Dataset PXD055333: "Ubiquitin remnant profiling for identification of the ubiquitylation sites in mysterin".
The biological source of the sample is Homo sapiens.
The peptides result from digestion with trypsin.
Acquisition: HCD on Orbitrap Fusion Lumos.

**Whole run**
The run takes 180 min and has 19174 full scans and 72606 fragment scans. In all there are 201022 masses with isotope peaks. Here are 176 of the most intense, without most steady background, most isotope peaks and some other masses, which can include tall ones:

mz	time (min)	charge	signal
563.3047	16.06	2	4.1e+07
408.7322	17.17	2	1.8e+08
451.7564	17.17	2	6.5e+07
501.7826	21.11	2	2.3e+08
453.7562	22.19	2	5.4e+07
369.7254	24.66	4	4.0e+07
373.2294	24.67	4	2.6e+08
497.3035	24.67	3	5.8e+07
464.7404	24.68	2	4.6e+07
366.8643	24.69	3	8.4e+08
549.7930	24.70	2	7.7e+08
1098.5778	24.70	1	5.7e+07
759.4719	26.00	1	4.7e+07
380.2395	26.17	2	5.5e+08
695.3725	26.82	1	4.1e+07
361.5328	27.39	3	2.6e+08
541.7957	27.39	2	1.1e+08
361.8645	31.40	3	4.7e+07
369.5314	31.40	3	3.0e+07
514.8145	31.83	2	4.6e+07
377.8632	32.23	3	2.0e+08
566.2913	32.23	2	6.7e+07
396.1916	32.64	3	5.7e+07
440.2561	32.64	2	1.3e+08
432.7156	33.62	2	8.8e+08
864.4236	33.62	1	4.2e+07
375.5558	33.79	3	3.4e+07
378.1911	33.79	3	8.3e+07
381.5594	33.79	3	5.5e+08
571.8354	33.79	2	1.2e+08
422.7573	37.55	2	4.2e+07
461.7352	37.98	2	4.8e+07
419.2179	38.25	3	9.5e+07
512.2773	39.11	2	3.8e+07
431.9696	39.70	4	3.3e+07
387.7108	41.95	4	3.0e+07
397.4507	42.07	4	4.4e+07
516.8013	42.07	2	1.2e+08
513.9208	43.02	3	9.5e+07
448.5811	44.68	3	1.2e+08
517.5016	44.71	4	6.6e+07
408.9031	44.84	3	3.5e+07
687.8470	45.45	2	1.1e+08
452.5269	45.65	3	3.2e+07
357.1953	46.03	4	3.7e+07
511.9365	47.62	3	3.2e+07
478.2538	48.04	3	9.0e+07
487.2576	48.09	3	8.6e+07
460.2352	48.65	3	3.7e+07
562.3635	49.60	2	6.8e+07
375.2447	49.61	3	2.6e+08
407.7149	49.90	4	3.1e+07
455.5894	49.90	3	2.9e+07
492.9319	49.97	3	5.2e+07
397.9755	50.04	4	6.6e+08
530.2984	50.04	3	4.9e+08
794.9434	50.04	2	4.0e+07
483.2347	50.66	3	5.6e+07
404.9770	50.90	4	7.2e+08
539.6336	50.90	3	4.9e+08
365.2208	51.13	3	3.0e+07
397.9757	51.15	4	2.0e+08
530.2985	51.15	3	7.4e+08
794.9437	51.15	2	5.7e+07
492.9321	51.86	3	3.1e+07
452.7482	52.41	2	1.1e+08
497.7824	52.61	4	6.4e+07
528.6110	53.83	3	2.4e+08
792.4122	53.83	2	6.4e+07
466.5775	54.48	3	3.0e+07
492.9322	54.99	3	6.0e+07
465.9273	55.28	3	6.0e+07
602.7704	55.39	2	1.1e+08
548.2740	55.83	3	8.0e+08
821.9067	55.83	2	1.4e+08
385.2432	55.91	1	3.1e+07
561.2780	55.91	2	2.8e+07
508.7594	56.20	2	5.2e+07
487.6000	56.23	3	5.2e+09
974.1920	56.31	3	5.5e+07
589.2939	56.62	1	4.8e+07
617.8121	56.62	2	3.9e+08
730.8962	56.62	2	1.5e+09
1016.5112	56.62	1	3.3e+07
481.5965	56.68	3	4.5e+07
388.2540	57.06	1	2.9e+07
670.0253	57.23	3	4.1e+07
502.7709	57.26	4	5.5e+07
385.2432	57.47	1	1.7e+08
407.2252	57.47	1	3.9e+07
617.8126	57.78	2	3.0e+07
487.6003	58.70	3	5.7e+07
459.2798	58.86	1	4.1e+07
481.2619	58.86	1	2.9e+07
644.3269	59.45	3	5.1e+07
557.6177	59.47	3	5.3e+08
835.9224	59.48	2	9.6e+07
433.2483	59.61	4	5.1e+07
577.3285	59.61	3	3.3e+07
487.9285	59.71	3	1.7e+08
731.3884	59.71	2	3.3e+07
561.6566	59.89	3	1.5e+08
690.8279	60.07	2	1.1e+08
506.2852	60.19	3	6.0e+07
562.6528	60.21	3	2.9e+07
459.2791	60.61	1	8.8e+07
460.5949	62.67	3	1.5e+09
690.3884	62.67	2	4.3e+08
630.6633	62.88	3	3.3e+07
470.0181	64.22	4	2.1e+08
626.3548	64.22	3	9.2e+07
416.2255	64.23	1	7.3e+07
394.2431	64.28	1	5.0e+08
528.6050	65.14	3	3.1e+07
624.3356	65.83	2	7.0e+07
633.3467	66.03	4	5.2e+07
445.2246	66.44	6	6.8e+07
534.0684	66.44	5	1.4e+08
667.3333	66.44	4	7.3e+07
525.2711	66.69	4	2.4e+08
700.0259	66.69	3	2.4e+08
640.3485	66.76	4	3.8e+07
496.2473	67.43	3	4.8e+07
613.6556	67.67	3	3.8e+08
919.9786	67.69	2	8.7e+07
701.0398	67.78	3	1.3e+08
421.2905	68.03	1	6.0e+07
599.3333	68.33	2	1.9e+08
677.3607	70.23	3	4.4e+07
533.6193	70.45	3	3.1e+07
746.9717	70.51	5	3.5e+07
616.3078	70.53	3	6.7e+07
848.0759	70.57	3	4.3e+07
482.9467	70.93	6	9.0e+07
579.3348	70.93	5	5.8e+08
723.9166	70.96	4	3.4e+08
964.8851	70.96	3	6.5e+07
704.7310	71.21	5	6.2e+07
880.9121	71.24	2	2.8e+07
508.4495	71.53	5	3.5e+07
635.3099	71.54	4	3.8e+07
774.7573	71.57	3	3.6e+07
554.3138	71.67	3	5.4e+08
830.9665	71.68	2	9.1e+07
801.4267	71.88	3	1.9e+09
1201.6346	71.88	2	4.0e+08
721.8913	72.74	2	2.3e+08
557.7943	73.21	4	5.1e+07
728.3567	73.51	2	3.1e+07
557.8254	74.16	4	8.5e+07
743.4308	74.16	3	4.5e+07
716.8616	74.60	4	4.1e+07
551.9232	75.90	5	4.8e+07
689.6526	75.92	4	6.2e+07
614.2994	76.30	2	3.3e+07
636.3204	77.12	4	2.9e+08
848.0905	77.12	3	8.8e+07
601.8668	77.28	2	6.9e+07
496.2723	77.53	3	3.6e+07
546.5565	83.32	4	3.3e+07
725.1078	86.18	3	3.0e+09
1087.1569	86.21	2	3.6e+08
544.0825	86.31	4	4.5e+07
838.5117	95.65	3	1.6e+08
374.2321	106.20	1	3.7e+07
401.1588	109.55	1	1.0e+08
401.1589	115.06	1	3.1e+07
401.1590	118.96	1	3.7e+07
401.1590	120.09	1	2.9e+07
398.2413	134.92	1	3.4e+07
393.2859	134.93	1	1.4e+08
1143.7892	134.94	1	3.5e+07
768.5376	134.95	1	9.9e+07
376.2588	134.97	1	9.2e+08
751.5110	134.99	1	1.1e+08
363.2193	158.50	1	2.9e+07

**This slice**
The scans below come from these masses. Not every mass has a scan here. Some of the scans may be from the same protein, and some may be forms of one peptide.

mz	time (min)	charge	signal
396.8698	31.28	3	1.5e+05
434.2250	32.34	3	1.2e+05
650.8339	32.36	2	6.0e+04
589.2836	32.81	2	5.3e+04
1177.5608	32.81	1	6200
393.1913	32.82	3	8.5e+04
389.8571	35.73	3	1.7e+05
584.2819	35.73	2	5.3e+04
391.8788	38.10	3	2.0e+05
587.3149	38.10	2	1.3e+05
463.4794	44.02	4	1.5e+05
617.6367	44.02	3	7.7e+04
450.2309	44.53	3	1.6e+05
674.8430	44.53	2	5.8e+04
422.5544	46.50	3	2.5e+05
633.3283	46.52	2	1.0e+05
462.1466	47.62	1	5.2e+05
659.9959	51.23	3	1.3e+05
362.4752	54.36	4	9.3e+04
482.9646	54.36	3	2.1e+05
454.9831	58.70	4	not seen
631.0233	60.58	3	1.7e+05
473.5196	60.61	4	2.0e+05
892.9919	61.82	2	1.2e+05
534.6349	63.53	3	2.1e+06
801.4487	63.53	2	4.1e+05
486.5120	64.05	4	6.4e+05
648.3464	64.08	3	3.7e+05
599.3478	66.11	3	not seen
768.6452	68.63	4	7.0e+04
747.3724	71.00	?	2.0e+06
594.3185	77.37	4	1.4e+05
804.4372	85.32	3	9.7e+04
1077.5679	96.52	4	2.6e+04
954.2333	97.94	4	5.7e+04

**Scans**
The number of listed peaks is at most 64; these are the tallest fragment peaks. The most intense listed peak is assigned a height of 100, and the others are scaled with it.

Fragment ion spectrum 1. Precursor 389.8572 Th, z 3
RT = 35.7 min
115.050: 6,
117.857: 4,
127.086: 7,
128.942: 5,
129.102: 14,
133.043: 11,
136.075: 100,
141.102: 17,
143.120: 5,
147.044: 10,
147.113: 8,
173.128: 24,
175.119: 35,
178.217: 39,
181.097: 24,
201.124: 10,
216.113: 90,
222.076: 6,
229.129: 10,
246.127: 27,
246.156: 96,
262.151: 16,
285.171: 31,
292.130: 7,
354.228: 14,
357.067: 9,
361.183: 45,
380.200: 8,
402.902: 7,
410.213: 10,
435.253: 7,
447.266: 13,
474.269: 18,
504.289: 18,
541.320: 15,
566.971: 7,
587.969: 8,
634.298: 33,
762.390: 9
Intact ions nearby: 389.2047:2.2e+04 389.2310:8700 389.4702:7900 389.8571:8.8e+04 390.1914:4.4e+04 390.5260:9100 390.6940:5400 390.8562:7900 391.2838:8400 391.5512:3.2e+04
Shortlist:
  YQK[GG]C[Carbamidomethyl]LDAR (99%)
Peak annotations: 133.043 [immonium C(cam)]; 136.075 [immonium Y]; 175.119 [y1]; 181.097 [y3^2]; 229.129 [y2-NH3]; 246.156 [y2]; 292.130 [b2]; 361.183 [y3]; 474.269 [y4]; 634.298 [y5]

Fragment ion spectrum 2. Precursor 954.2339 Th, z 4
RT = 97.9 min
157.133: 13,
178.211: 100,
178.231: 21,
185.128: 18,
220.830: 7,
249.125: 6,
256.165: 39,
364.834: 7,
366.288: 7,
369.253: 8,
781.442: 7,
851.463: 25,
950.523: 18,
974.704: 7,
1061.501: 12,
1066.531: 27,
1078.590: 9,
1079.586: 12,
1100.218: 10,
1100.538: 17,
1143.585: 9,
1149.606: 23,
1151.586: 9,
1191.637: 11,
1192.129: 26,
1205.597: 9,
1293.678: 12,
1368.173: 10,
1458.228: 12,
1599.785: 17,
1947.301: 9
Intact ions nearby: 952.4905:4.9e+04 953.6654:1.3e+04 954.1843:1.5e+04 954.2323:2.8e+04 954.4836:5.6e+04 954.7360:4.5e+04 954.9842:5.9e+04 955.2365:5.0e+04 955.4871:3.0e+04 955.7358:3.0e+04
Shortlist:
  AIALFTPDAC[Carbamidomethyl]GLSDPAHVESLQEK[GG]AQVALTEYVR (90%)
Peak annotations: 157.133 [a2]; 185.128 [b2]; 256.165 [b3]; 369.253 [b4]; 851.463 [y7]; 950.523 [y8]; 1066.531 [y28^3]; 1078.590 [y9]; 1079.586 [y9 isotope]; 1100.218 [y29^3]; 1149.606 [y10]; 1191.637 [y20^2]; 1192.129 [y20^2 isotope]

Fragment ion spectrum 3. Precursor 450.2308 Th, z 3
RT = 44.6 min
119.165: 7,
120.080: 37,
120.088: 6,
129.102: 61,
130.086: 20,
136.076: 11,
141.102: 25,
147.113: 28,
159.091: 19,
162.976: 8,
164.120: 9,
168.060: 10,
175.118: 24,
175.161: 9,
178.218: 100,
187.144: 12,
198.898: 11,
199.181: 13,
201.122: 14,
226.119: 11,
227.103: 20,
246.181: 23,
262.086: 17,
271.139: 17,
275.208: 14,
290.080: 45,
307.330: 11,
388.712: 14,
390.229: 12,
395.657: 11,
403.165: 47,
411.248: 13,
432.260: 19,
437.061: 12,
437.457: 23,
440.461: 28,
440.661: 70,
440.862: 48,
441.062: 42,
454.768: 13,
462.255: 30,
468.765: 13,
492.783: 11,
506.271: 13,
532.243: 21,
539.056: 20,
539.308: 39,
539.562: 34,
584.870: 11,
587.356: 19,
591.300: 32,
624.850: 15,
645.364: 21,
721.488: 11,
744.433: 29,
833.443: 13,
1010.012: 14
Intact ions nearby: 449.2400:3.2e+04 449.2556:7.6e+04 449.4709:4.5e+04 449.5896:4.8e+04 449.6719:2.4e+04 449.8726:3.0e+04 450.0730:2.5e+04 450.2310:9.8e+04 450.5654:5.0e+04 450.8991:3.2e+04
Shortlist:
  C[Carbamidomethyl]ELIK[GG]ESEVK (99%)
Peak annotations: 129.102 [y1-H2O]; 130.086 [y1-NH3]; 147.113 [y1]; 246.181 [y2]; 262.086 [a2]; 290.080 [b2]; 403.165 [b3]; 462.255 [y4]; 591.300 [y5]; 833.443 [y6]

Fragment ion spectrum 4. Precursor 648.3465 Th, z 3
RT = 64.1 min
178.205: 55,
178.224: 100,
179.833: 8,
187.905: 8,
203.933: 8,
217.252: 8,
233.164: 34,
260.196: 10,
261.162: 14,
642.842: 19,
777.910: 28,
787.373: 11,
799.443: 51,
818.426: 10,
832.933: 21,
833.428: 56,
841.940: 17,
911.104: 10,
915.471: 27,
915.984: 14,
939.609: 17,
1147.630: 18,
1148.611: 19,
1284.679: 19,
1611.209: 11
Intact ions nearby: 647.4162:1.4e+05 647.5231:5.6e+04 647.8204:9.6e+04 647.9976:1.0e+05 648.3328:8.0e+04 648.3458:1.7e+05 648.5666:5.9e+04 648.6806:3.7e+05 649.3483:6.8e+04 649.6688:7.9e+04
Shortlist:
  IFQGNVHNFEK[GG]NLLR (90%)
Peak annotations: 233.164 [a2]; 261.162 [b2]; 642.842 [y9^2]; 777.910 [y12^2]; 832.933 [y13-H2O^2]; 833.428 [y13-NH3^2]; 841.940 [y13^2]; 915.471 [y14^2]; 1147.630 [y8]; 1284.679 [y9]

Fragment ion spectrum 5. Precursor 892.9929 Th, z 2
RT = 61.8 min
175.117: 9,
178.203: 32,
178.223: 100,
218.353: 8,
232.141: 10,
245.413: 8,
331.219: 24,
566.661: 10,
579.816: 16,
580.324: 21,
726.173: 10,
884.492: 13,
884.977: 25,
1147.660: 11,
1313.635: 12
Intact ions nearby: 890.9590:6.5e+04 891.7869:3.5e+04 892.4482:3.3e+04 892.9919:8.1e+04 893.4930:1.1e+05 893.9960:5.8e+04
Shortlist: none found

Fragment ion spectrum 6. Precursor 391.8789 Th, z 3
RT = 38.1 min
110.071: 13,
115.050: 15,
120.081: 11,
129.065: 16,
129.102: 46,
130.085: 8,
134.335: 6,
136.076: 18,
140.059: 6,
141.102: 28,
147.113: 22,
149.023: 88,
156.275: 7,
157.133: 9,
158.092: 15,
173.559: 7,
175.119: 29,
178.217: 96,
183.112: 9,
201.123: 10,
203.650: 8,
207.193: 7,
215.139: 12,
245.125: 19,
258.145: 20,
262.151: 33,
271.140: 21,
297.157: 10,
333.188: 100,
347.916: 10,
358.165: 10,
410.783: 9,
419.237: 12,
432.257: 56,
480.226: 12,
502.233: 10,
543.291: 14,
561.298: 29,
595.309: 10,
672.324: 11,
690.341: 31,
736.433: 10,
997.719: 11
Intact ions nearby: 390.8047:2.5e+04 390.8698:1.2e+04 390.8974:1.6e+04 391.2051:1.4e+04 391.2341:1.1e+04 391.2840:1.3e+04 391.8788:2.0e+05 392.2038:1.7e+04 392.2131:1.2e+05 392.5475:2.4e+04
Shortlist:
  GALK[GG]EEVASR (99%)
Peak annotations: 129.065 [b2]; 158.092 [y1-NH3]; 175.119 [y1]; 245.125 [y2-NH3]; 258.145 [int VAS]; 262.151 [y2]; 333.188 [y3]; 432.257 [y4]; 543.291 [y5-H2O]; 561.298 [y5]; 690.341 [y6]

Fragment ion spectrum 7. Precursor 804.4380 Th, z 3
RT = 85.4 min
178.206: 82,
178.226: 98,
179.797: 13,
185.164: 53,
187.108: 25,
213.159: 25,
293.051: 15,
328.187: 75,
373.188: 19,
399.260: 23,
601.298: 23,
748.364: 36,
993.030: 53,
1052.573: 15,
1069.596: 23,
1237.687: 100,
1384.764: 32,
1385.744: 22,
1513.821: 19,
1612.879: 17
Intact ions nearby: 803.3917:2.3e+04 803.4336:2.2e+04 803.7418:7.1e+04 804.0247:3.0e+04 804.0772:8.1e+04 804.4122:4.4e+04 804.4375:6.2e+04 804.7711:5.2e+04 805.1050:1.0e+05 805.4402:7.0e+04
Shortlist:
  LVDVPFQVEFPAPK[GG]NELVQK (85%)
Peak annotations: 185.164 [a2]; 213.159 [b2]; 328.187 [b3]; 373.188 [int PFQ]; 601.298 [int PFQVE]; 748.364 [int PFQVEF]; 993.030 [y16^2]; 1052.573 [y8-NH3]; 1069.596 [y8]; 1237.687 [y10]; 1384.764 [y11]; 1513.821 [y12]; 1612.879 [y13]

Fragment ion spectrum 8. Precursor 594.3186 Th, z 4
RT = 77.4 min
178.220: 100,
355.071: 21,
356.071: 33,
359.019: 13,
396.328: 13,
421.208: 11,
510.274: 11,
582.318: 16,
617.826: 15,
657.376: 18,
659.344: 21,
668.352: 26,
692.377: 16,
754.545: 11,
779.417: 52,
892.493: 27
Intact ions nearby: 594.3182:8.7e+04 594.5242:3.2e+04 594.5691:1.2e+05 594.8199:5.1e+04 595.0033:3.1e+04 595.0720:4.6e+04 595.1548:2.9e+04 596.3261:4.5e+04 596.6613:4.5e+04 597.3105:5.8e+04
Shortlist:
  KNLHVIDLDDATFLSAK[GG]FGR (90%)
Peak annotations: 617.826 [b11^2]; 659.344 [b12-H2O^2]; 668.352 [b12^2]; 692.377 [y5]; 779.417 [y6]; 892.493 [y7]

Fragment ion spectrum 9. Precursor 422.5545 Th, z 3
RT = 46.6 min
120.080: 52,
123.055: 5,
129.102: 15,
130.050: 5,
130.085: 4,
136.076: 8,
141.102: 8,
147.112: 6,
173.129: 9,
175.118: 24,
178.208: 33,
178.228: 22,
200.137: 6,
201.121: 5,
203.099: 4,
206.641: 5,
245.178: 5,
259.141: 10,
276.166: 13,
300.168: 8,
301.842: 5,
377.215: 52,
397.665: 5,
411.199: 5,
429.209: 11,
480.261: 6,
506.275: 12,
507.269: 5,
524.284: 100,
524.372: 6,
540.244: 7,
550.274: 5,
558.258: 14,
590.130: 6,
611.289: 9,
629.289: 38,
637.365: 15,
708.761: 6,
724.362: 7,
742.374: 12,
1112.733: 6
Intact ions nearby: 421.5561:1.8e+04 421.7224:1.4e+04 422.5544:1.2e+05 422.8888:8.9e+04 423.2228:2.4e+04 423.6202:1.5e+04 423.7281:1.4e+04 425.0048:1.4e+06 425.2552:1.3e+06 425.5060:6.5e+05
Shortlist:
  K[GG]GEEALFTTR (99%)
Peak annotations: 120.080 [immonium F]; 175.118 [y1]; 259.141 [y2-NH3]; 276.166 [y2]; 300.168 [b2]; 377.215 [y3]; 411.199 [b3-H2O]; 429.209 [b3]; 506.275 [y4-H2O]; 524.284 [y4]; 540.244 [b4-H2O]; 558.258 [b4]; 611.289 [b5-H2O]; 629.289 [b5]; 637.365 [y5]; 724.362 [b6-H2O]; 742.374 [b6]

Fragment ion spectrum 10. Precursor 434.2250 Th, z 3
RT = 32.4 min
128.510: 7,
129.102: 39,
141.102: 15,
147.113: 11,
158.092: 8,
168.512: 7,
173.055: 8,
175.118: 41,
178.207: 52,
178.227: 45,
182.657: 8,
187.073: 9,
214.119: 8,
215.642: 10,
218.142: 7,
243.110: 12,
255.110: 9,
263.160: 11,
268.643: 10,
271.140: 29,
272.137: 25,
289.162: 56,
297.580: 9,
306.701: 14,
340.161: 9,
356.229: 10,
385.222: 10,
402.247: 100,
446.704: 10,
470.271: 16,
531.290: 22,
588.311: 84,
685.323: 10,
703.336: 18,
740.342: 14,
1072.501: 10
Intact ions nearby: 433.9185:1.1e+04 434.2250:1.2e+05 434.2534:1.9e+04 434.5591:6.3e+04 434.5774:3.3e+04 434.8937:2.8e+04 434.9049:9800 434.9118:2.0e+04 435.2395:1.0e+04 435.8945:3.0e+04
Shortlist:
  LK[GG]NQDGEINR (99%)
Peak annotations: 158.092 [y1-NH3]; 173.055 [int DG]; 175.118 [y1]; 187.073 [int GE]; 243.110 [int NQ]; 272.137 [y2-NH3]; 289.162 [y2]; 356.229 [b2]; 385.222 [y3-NH3]; 402.247 [y3]; 470.271 [b3]; 531.290 [y4]; 588.311 [y5]; 685.323 [y6-H2O]; 703.336 [y6]

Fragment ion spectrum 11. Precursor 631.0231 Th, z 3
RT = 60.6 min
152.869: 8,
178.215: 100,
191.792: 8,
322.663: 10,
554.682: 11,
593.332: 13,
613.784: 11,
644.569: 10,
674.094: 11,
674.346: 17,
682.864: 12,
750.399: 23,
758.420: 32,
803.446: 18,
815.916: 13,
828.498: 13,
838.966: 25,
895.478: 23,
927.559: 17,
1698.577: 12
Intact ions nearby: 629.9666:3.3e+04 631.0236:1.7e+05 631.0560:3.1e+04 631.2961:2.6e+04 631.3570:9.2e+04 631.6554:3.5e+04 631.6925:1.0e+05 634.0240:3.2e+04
Shortlist:
  LTAK[GG]QVLQHPWVTQK (90%)
Peak annotations: 593.332 [y14^3]; 758.420 [y6]; 803.446 [y12^2]; 838.966 [y13^2]; 895.478 [y7]

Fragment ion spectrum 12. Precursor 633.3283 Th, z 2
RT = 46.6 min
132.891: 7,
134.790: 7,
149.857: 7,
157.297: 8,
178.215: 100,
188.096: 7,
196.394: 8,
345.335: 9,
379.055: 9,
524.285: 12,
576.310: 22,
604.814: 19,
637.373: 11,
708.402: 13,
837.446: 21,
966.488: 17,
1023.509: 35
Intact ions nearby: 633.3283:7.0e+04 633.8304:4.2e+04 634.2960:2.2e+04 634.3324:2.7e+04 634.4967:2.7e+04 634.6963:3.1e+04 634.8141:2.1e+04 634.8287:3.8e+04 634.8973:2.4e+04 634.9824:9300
Shortlist:
  K[GG]GEEALFTTR (99%)
Peak annotations: 524.285 [y4]; 637.373 [y5]; 708.402 [y6]; 837.446 [y7]; 966.488 [y8]; 1023.509 [y9]

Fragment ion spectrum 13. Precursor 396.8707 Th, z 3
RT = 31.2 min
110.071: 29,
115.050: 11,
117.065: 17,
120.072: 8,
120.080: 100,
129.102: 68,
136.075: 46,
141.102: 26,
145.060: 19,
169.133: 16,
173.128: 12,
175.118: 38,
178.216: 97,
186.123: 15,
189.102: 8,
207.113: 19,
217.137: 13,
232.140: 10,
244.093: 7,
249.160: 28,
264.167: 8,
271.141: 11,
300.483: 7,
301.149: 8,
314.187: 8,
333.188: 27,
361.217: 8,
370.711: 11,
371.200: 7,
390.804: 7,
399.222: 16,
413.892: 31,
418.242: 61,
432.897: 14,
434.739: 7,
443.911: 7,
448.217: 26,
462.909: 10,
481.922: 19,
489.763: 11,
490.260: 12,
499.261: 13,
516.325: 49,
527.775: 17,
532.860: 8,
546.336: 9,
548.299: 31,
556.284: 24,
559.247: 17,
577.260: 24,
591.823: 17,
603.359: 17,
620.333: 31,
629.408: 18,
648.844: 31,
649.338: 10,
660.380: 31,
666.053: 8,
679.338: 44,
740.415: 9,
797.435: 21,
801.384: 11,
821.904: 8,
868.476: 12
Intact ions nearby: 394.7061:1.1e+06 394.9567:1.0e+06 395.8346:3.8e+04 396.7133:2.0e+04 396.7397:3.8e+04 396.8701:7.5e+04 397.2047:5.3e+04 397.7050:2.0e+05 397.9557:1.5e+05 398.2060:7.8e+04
Shortlist: no reliable match

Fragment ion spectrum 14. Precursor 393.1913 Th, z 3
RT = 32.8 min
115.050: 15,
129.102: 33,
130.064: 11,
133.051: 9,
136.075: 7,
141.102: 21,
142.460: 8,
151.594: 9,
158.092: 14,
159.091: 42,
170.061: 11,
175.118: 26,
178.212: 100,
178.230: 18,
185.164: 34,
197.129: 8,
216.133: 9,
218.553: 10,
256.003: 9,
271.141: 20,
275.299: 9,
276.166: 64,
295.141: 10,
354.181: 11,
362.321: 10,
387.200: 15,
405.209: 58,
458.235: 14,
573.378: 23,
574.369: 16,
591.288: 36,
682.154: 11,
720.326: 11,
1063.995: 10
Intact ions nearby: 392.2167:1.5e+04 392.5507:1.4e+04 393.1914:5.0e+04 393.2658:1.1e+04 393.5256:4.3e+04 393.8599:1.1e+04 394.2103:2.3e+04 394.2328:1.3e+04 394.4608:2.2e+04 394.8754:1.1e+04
Shortlist:
  SK[GG]QEWETR (99%)
Peak annotations: 158.092 [y1-NH3]; 159.091 [immonium W]; 175.118 [y1]; 276.166 [y2]; 387.200 [y3-H2O]; 405.209 [y3]; 458.235 [b3]; 591.288 [y4]; 720.326 [y5]

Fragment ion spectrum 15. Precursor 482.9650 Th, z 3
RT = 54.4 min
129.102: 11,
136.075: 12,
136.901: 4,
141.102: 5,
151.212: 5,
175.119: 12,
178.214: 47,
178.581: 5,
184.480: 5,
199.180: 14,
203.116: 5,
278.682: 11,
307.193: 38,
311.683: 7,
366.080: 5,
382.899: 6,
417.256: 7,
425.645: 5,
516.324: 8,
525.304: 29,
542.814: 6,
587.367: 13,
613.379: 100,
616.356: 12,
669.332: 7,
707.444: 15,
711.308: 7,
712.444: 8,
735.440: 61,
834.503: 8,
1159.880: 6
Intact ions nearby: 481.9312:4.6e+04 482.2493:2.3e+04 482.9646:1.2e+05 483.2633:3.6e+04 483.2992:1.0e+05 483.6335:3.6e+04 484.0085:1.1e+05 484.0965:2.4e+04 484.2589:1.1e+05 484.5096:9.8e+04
Shortlist:
  KGPELPLVPVK[GG]R (99%)
Peak annotations: 175.119 [y1]; 307.193 [y4^2]; 311.683 [b6^2]; 417.256 [y2]; 516.324 [y3]; 525.304 [b5]; 613.379 [y4]; 707.444 [a7]; 712.444 [y5]; 735.440 [b7]; 834.503 [b8]

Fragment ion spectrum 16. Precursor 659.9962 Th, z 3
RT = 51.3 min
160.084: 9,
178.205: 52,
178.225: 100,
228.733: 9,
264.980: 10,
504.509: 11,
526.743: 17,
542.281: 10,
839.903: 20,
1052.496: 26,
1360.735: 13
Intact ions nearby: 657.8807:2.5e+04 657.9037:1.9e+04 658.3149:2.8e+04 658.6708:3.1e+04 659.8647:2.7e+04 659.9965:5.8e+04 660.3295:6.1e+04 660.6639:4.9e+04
Shortlist:
  GK[GG]DELGVLPC[Carbamidomethyl]QHAFHR (60%)
Peak annotations: 526.743 [y8^2]; 839.903 [y14^2]; 1052.496 [y8]

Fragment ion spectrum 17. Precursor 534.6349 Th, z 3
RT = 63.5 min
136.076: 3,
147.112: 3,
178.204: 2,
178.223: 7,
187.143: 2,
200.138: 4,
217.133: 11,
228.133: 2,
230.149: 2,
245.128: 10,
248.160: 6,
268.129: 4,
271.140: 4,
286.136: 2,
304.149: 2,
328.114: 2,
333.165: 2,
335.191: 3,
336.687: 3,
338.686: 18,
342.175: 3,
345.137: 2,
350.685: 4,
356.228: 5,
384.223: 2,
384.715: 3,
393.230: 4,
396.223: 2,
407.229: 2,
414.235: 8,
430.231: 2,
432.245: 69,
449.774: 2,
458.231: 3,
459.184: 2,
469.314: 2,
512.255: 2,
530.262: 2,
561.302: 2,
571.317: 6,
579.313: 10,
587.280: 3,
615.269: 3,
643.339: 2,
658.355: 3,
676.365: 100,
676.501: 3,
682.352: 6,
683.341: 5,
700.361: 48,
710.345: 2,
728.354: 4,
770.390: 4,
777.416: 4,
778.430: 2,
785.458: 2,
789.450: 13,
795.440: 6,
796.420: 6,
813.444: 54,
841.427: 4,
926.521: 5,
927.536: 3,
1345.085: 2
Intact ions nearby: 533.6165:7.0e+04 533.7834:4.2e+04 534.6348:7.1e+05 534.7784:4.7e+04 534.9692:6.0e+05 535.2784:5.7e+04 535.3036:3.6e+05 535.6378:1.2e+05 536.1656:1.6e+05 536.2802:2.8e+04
Shortlist:
  LK[GG]SQEIIPFPSTK (99%)
Peak annotations: 147.112 [y1]; 217.133 [int PF-CO]; 230.149 [y2-H2O]; 245.128 [int PF]; 248.160 [y2]; 335.191 [y3]; 338.686 [y6^2]; 342.175 [b5-NH3^2]; 345.137 [int SQE]; 350.685 [b5^2]; 356.228 [b2]; 407.229 [b6^2]; 414.235 [y4-H2O]; 432.245 [y4]; 530.262 [int PFPST]; 561.302 [y5-H2O]; 571.317 [b4]; 579.313 [y5]; 587.280 [int K[GG]SQE]; 658.355 [y6-H2O]; 676.365 [y6]; 682.352 [b5-H2O]; 683.341 [b5-NH3]; 700.361 [b5]; 789.450 [y7]; 795.440 [b6-H2O]; 796.420 [b6-NH3]; 813.444 [b6]; 926.521 [b7]

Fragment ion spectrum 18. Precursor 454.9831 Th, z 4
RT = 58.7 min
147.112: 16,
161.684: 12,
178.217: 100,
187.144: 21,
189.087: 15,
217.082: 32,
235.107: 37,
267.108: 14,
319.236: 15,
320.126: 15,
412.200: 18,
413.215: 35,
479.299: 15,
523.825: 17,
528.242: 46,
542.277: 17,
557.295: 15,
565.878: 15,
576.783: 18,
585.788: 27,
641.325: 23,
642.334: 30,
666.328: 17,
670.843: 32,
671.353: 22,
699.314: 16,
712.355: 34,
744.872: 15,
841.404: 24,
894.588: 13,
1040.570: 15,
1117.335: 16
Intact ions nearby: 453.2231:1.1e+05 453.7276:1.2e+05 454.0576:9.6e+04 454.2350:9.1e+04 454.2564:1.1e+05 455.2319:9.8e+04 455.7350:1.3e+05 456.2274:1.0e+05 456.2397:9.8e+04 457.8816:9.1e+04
Shortlist:
  LTDFGLSK[GG]EAIDHEK (99%)
Peak annotations: 147.112 [y1]; 187.144 [a2]; 189.087 [int TD-CO]; 217.082 [int TD]; 267.108 [int HE]; 320.126 [int DFG]; 412.200 [y7-H2O^2]; 413.215 [y3]; 528.242 [y4]; 542.277 [y8^2]; 576.783 [y9-H2O^2]; 585.788 [y9^2]; 641.325 [y5]; 642.334 [y10^2]; 670.843 [y11^2]; 712.355 [y6]; 841.404 [y7]

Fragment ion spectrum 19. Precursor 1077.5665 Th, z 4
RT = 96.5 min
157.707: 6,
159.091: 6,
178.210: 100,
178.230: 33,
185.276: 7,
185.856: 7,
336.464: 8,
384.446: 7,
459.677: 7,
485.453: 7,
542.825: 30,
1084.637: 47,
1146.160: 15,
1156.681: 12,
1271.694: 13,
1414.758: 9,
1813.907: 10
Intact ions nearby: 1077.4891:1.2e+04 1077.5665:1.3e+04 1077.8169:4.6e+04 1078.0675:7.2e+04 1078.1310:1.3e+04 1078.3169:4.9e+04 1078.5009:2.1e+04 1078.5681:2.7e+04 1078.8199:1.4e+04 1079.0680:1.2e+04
Shortlist:
  FSGFTQK[GG]LAGAWASEAYSPQGLKPVVSTEAPPIIFATPTK (60%)
Peak annotations: 159.091 [immonium W]; 542.825 [y10^2]; 1084.637 [y10]; 1146.160 [y22^2]; 1414.758 [y27^2]; 1813.907 [b34-NH3^2]

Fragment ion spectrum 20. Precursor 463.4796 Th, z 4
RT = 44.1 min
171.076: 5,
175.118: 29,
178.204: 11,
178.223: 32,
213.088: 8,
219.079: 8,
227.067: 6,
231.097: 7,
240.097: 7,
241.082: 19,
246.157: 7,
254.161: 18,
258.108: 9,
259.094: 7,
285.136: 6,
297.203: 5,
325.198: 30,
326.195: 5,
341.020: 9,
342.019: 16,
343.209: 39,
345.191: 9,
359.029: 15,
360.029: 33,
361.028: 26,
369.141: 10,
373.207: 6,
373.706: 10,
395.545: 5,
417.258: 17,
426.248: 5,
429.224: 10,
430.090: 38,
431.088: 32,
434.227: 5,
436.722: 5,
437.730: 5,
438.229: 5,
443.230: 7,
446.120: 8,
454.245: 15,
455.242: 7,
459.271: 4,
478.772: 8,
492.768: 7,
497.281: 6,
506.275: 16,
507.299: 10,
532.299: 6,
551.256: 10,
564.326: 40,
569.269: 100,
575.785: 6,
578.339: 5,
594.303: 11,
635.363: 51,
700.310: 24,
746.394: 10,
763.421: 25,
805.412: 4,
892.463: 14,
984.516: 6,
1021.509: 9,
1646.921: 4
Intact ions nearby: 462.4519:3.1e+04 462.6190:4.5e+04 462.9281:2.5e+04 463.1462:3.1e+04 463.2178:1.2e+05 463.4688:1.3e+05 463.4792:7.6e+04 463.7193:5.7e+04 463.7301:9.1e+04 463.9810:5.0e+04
Shortlist:
  LK[GG]GHTSFVNSC[Carbamidomethyl]YPAR (90%)
Peak annotations: 175.118 [y1]; 246.157 [y2]; 325.198 [y3-H2O]; 343.209 [y3]; 434.227 [b7-H2O^2]; 443.230 [b7^2]; 492.768 [b8^2]; 506.275 [y4]; 532.299 [b4-H2O]; 984.516 [b8]

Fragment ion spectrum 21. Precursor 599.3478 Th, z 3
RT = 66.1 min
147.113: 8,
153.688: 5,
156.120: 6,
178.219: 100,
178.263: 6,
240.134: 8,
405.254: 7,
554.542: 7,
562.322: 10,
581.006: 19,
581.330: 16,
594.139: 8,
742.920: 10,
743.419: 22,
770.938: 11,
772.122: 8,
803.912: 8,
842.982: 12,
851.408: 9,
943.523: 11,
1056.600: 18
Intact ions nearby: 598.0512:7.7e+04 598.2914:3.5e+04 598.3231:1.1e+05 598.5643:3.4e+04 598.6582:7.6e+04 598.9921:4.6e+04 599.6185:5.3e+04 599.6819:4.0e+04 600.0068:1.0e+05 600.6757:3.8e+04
Shortlist:
  GVVGGVTGIITK[GG]PVEGAK (50%)
  GVVGGVTGIITKPVEGAK[GG] (10%)
Peak annotations for the leading candidate: 147.113 [y1]; 770.938 [y15^2]; 943.523 [y8]; 1056.600 [y9]

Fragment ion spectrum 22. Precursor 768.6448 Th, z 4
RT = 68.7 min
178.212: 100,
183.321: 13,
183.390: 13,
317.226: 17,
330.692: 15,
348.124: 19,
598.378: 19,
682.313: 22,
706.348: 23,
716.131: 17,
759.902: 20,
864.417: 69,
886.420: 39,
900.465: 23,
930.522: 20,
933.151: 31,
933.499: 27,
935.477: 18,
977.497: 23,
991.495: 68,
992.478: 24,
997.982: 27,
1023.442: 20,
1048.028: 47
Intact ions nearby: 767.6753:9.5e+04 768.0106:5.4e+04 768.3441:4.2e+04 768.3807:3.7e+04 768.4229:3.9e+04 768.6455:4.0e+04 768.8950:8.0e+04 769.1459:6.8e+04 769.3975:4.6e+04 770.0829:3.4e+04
Shortlist:
  LPGHAGSINEVAFHPDEPIIISASSDK[GG]R (60%)
Peak annotations: 706.348 [y5]; 864.417 [y7]; 886.420 [b17^2]; 935.477 [y25^3]; 977.497 [y8]; 991.495 [b19^2]; 1048.028 [b20^2]

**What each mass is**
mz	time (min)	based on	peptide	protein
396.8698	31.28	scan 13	unknown	-
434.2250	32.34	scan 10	LK[GG]NQDGEINR	RNF214
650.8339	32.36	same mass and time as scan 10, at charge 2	LK[GG]NQDGEINR	RNF214
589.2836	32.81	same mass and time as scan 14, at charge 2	SK[GG]QEWETR	RNF214
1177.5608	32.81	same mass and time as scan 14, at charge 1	SK[GG]QEWETR	RNF214
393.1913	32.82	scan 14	SK[GG]QEWETR	RNF214
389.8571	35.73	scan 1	YQK[GG]C[Carbamidomethyl]LDAR	APBB1
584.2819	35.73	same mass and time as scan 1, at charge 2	YQK[GG]C[Carbamidomethyl]LDAR	APBB1
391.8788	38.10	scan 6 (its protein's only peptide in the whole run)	GALK[GG]EEVASR	CGN (rests on one peptide)
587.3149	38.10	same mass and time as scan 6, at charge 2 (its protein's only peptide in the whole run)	GALK[GG]EEVASR	CGN (rests on one peptide)
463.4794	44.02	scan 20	LK[GG]GHTSFVNSC[Carbamidomethyl]YPAR	SNRNP40
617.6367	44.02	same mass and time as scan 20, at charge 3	LK[GG]GHTSFVNSC[Carbamidomethyl]YPAR	SNRNP40
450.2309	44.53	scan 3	C[Carbamidomethyl]ELIK[GG]ESEVK	PPP4C
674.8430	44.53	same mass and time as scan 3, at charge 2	C[Carbamidomethyl]ELIK[GG]ESEVK	PPP4C
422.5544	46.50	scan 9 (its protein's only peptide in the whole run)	K[GG]GEEALFTTR	SEC62 (rests on one peptide)
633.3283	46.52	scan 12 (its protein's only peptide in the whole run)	K[GG]GEEALFTTR	SEC62 (rests on one peptide)
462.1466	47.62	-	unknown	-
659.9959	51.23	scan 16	GK[GG]DELGVLPC[Carbamidomethyl]QHAFHR (uncertain)	RNF122, if the peptide is right
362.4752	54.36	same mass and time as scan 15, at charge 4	KGPELPLVPVK[GG]R	SNRNP40
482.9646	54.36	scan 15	KGPELPLVPVK[GG]R	SNRNP40
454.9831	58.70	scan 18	LTDFGLSK[GG]EAIDHEK	RPS6KA1
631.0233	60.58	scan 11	LTAK[GG]QVLQHPWVTQK	RPS6KA1
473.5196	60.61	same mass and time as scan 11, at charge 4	LTAK[GG]QVLQHPWVTQK	RPS6KA1
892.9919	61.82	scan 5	unknown	-
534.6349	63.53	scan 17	LK[GG]SQEIIPFPSTK	TDP2
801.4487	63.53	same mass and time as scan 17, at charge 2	LK[GG]SQEIIPFPSTK	TDP2
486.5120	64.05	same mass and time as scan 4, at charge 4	IFQGNVHNFEK[GG]NLLR	SNRNP40
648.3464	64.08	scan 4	IFQGNVHNFEK[GG]NLLR	SNRNP40
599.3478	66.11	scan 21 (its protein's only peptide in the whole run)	GVVGGVTGIITK[GG]PVEGAK (only a guess)	VPS13C, if the peptide is right (rests on one peptide)
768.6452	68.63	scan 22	LPGHAGSINEVAFHPDEPIIISASSDK[GG]R (uncertain)	SNRNP40, if the peptide is right
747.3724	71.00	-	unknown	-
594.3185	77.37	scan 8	KNLHVIDLDDATFLSAK[GG]FGR	ARL14EP
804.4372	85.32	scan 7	LVDVPFQVEFPAPK[GG]NELVQK	APBB1
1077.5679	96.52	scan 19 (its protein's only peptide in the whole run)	FSGFTQK[GG]LAGAWASEAYSPQGLKPVVSTEAPPIIFATPTK (uncertain)	COX7A2L, if the peptide is right (rests on one peptide)
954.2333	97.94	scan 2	AIALFTPDAC[Carbamidomethyl]GLSDPAHVESLQEK[GG]AQVALTEYVR	NR2F6

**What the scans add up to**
- Scans 1 and 7: 2 peptides of Amyloid beta precursor protein binding family B member 1 (APBB1, O00213). These scans cover residues 523-542 and 658-665 of its 710 residues.
- Scans 4, 15 and 20: 3 peptides of U5 small nuclear ribonucleoprotein 40 kDa protein (SNRNP40, Q96DI7). These scans cover residues 8-19, 147-161 and 276-290 of its 357 residues. Scan 22 may belong here too.
- Scans 10 and 14: 2 peptides of RING finger protein 214 (RNF214, Q8ND24). These scans cover residues 330-339 and 393-400 of its 703 residues.
- Scans 11 and 18: 2 peptides of Ribosomal protein S6 kinase alpha-1 (RPS6KA1, Q15418). These scans cover residues 203-217 and 664-678 of its 735 residues.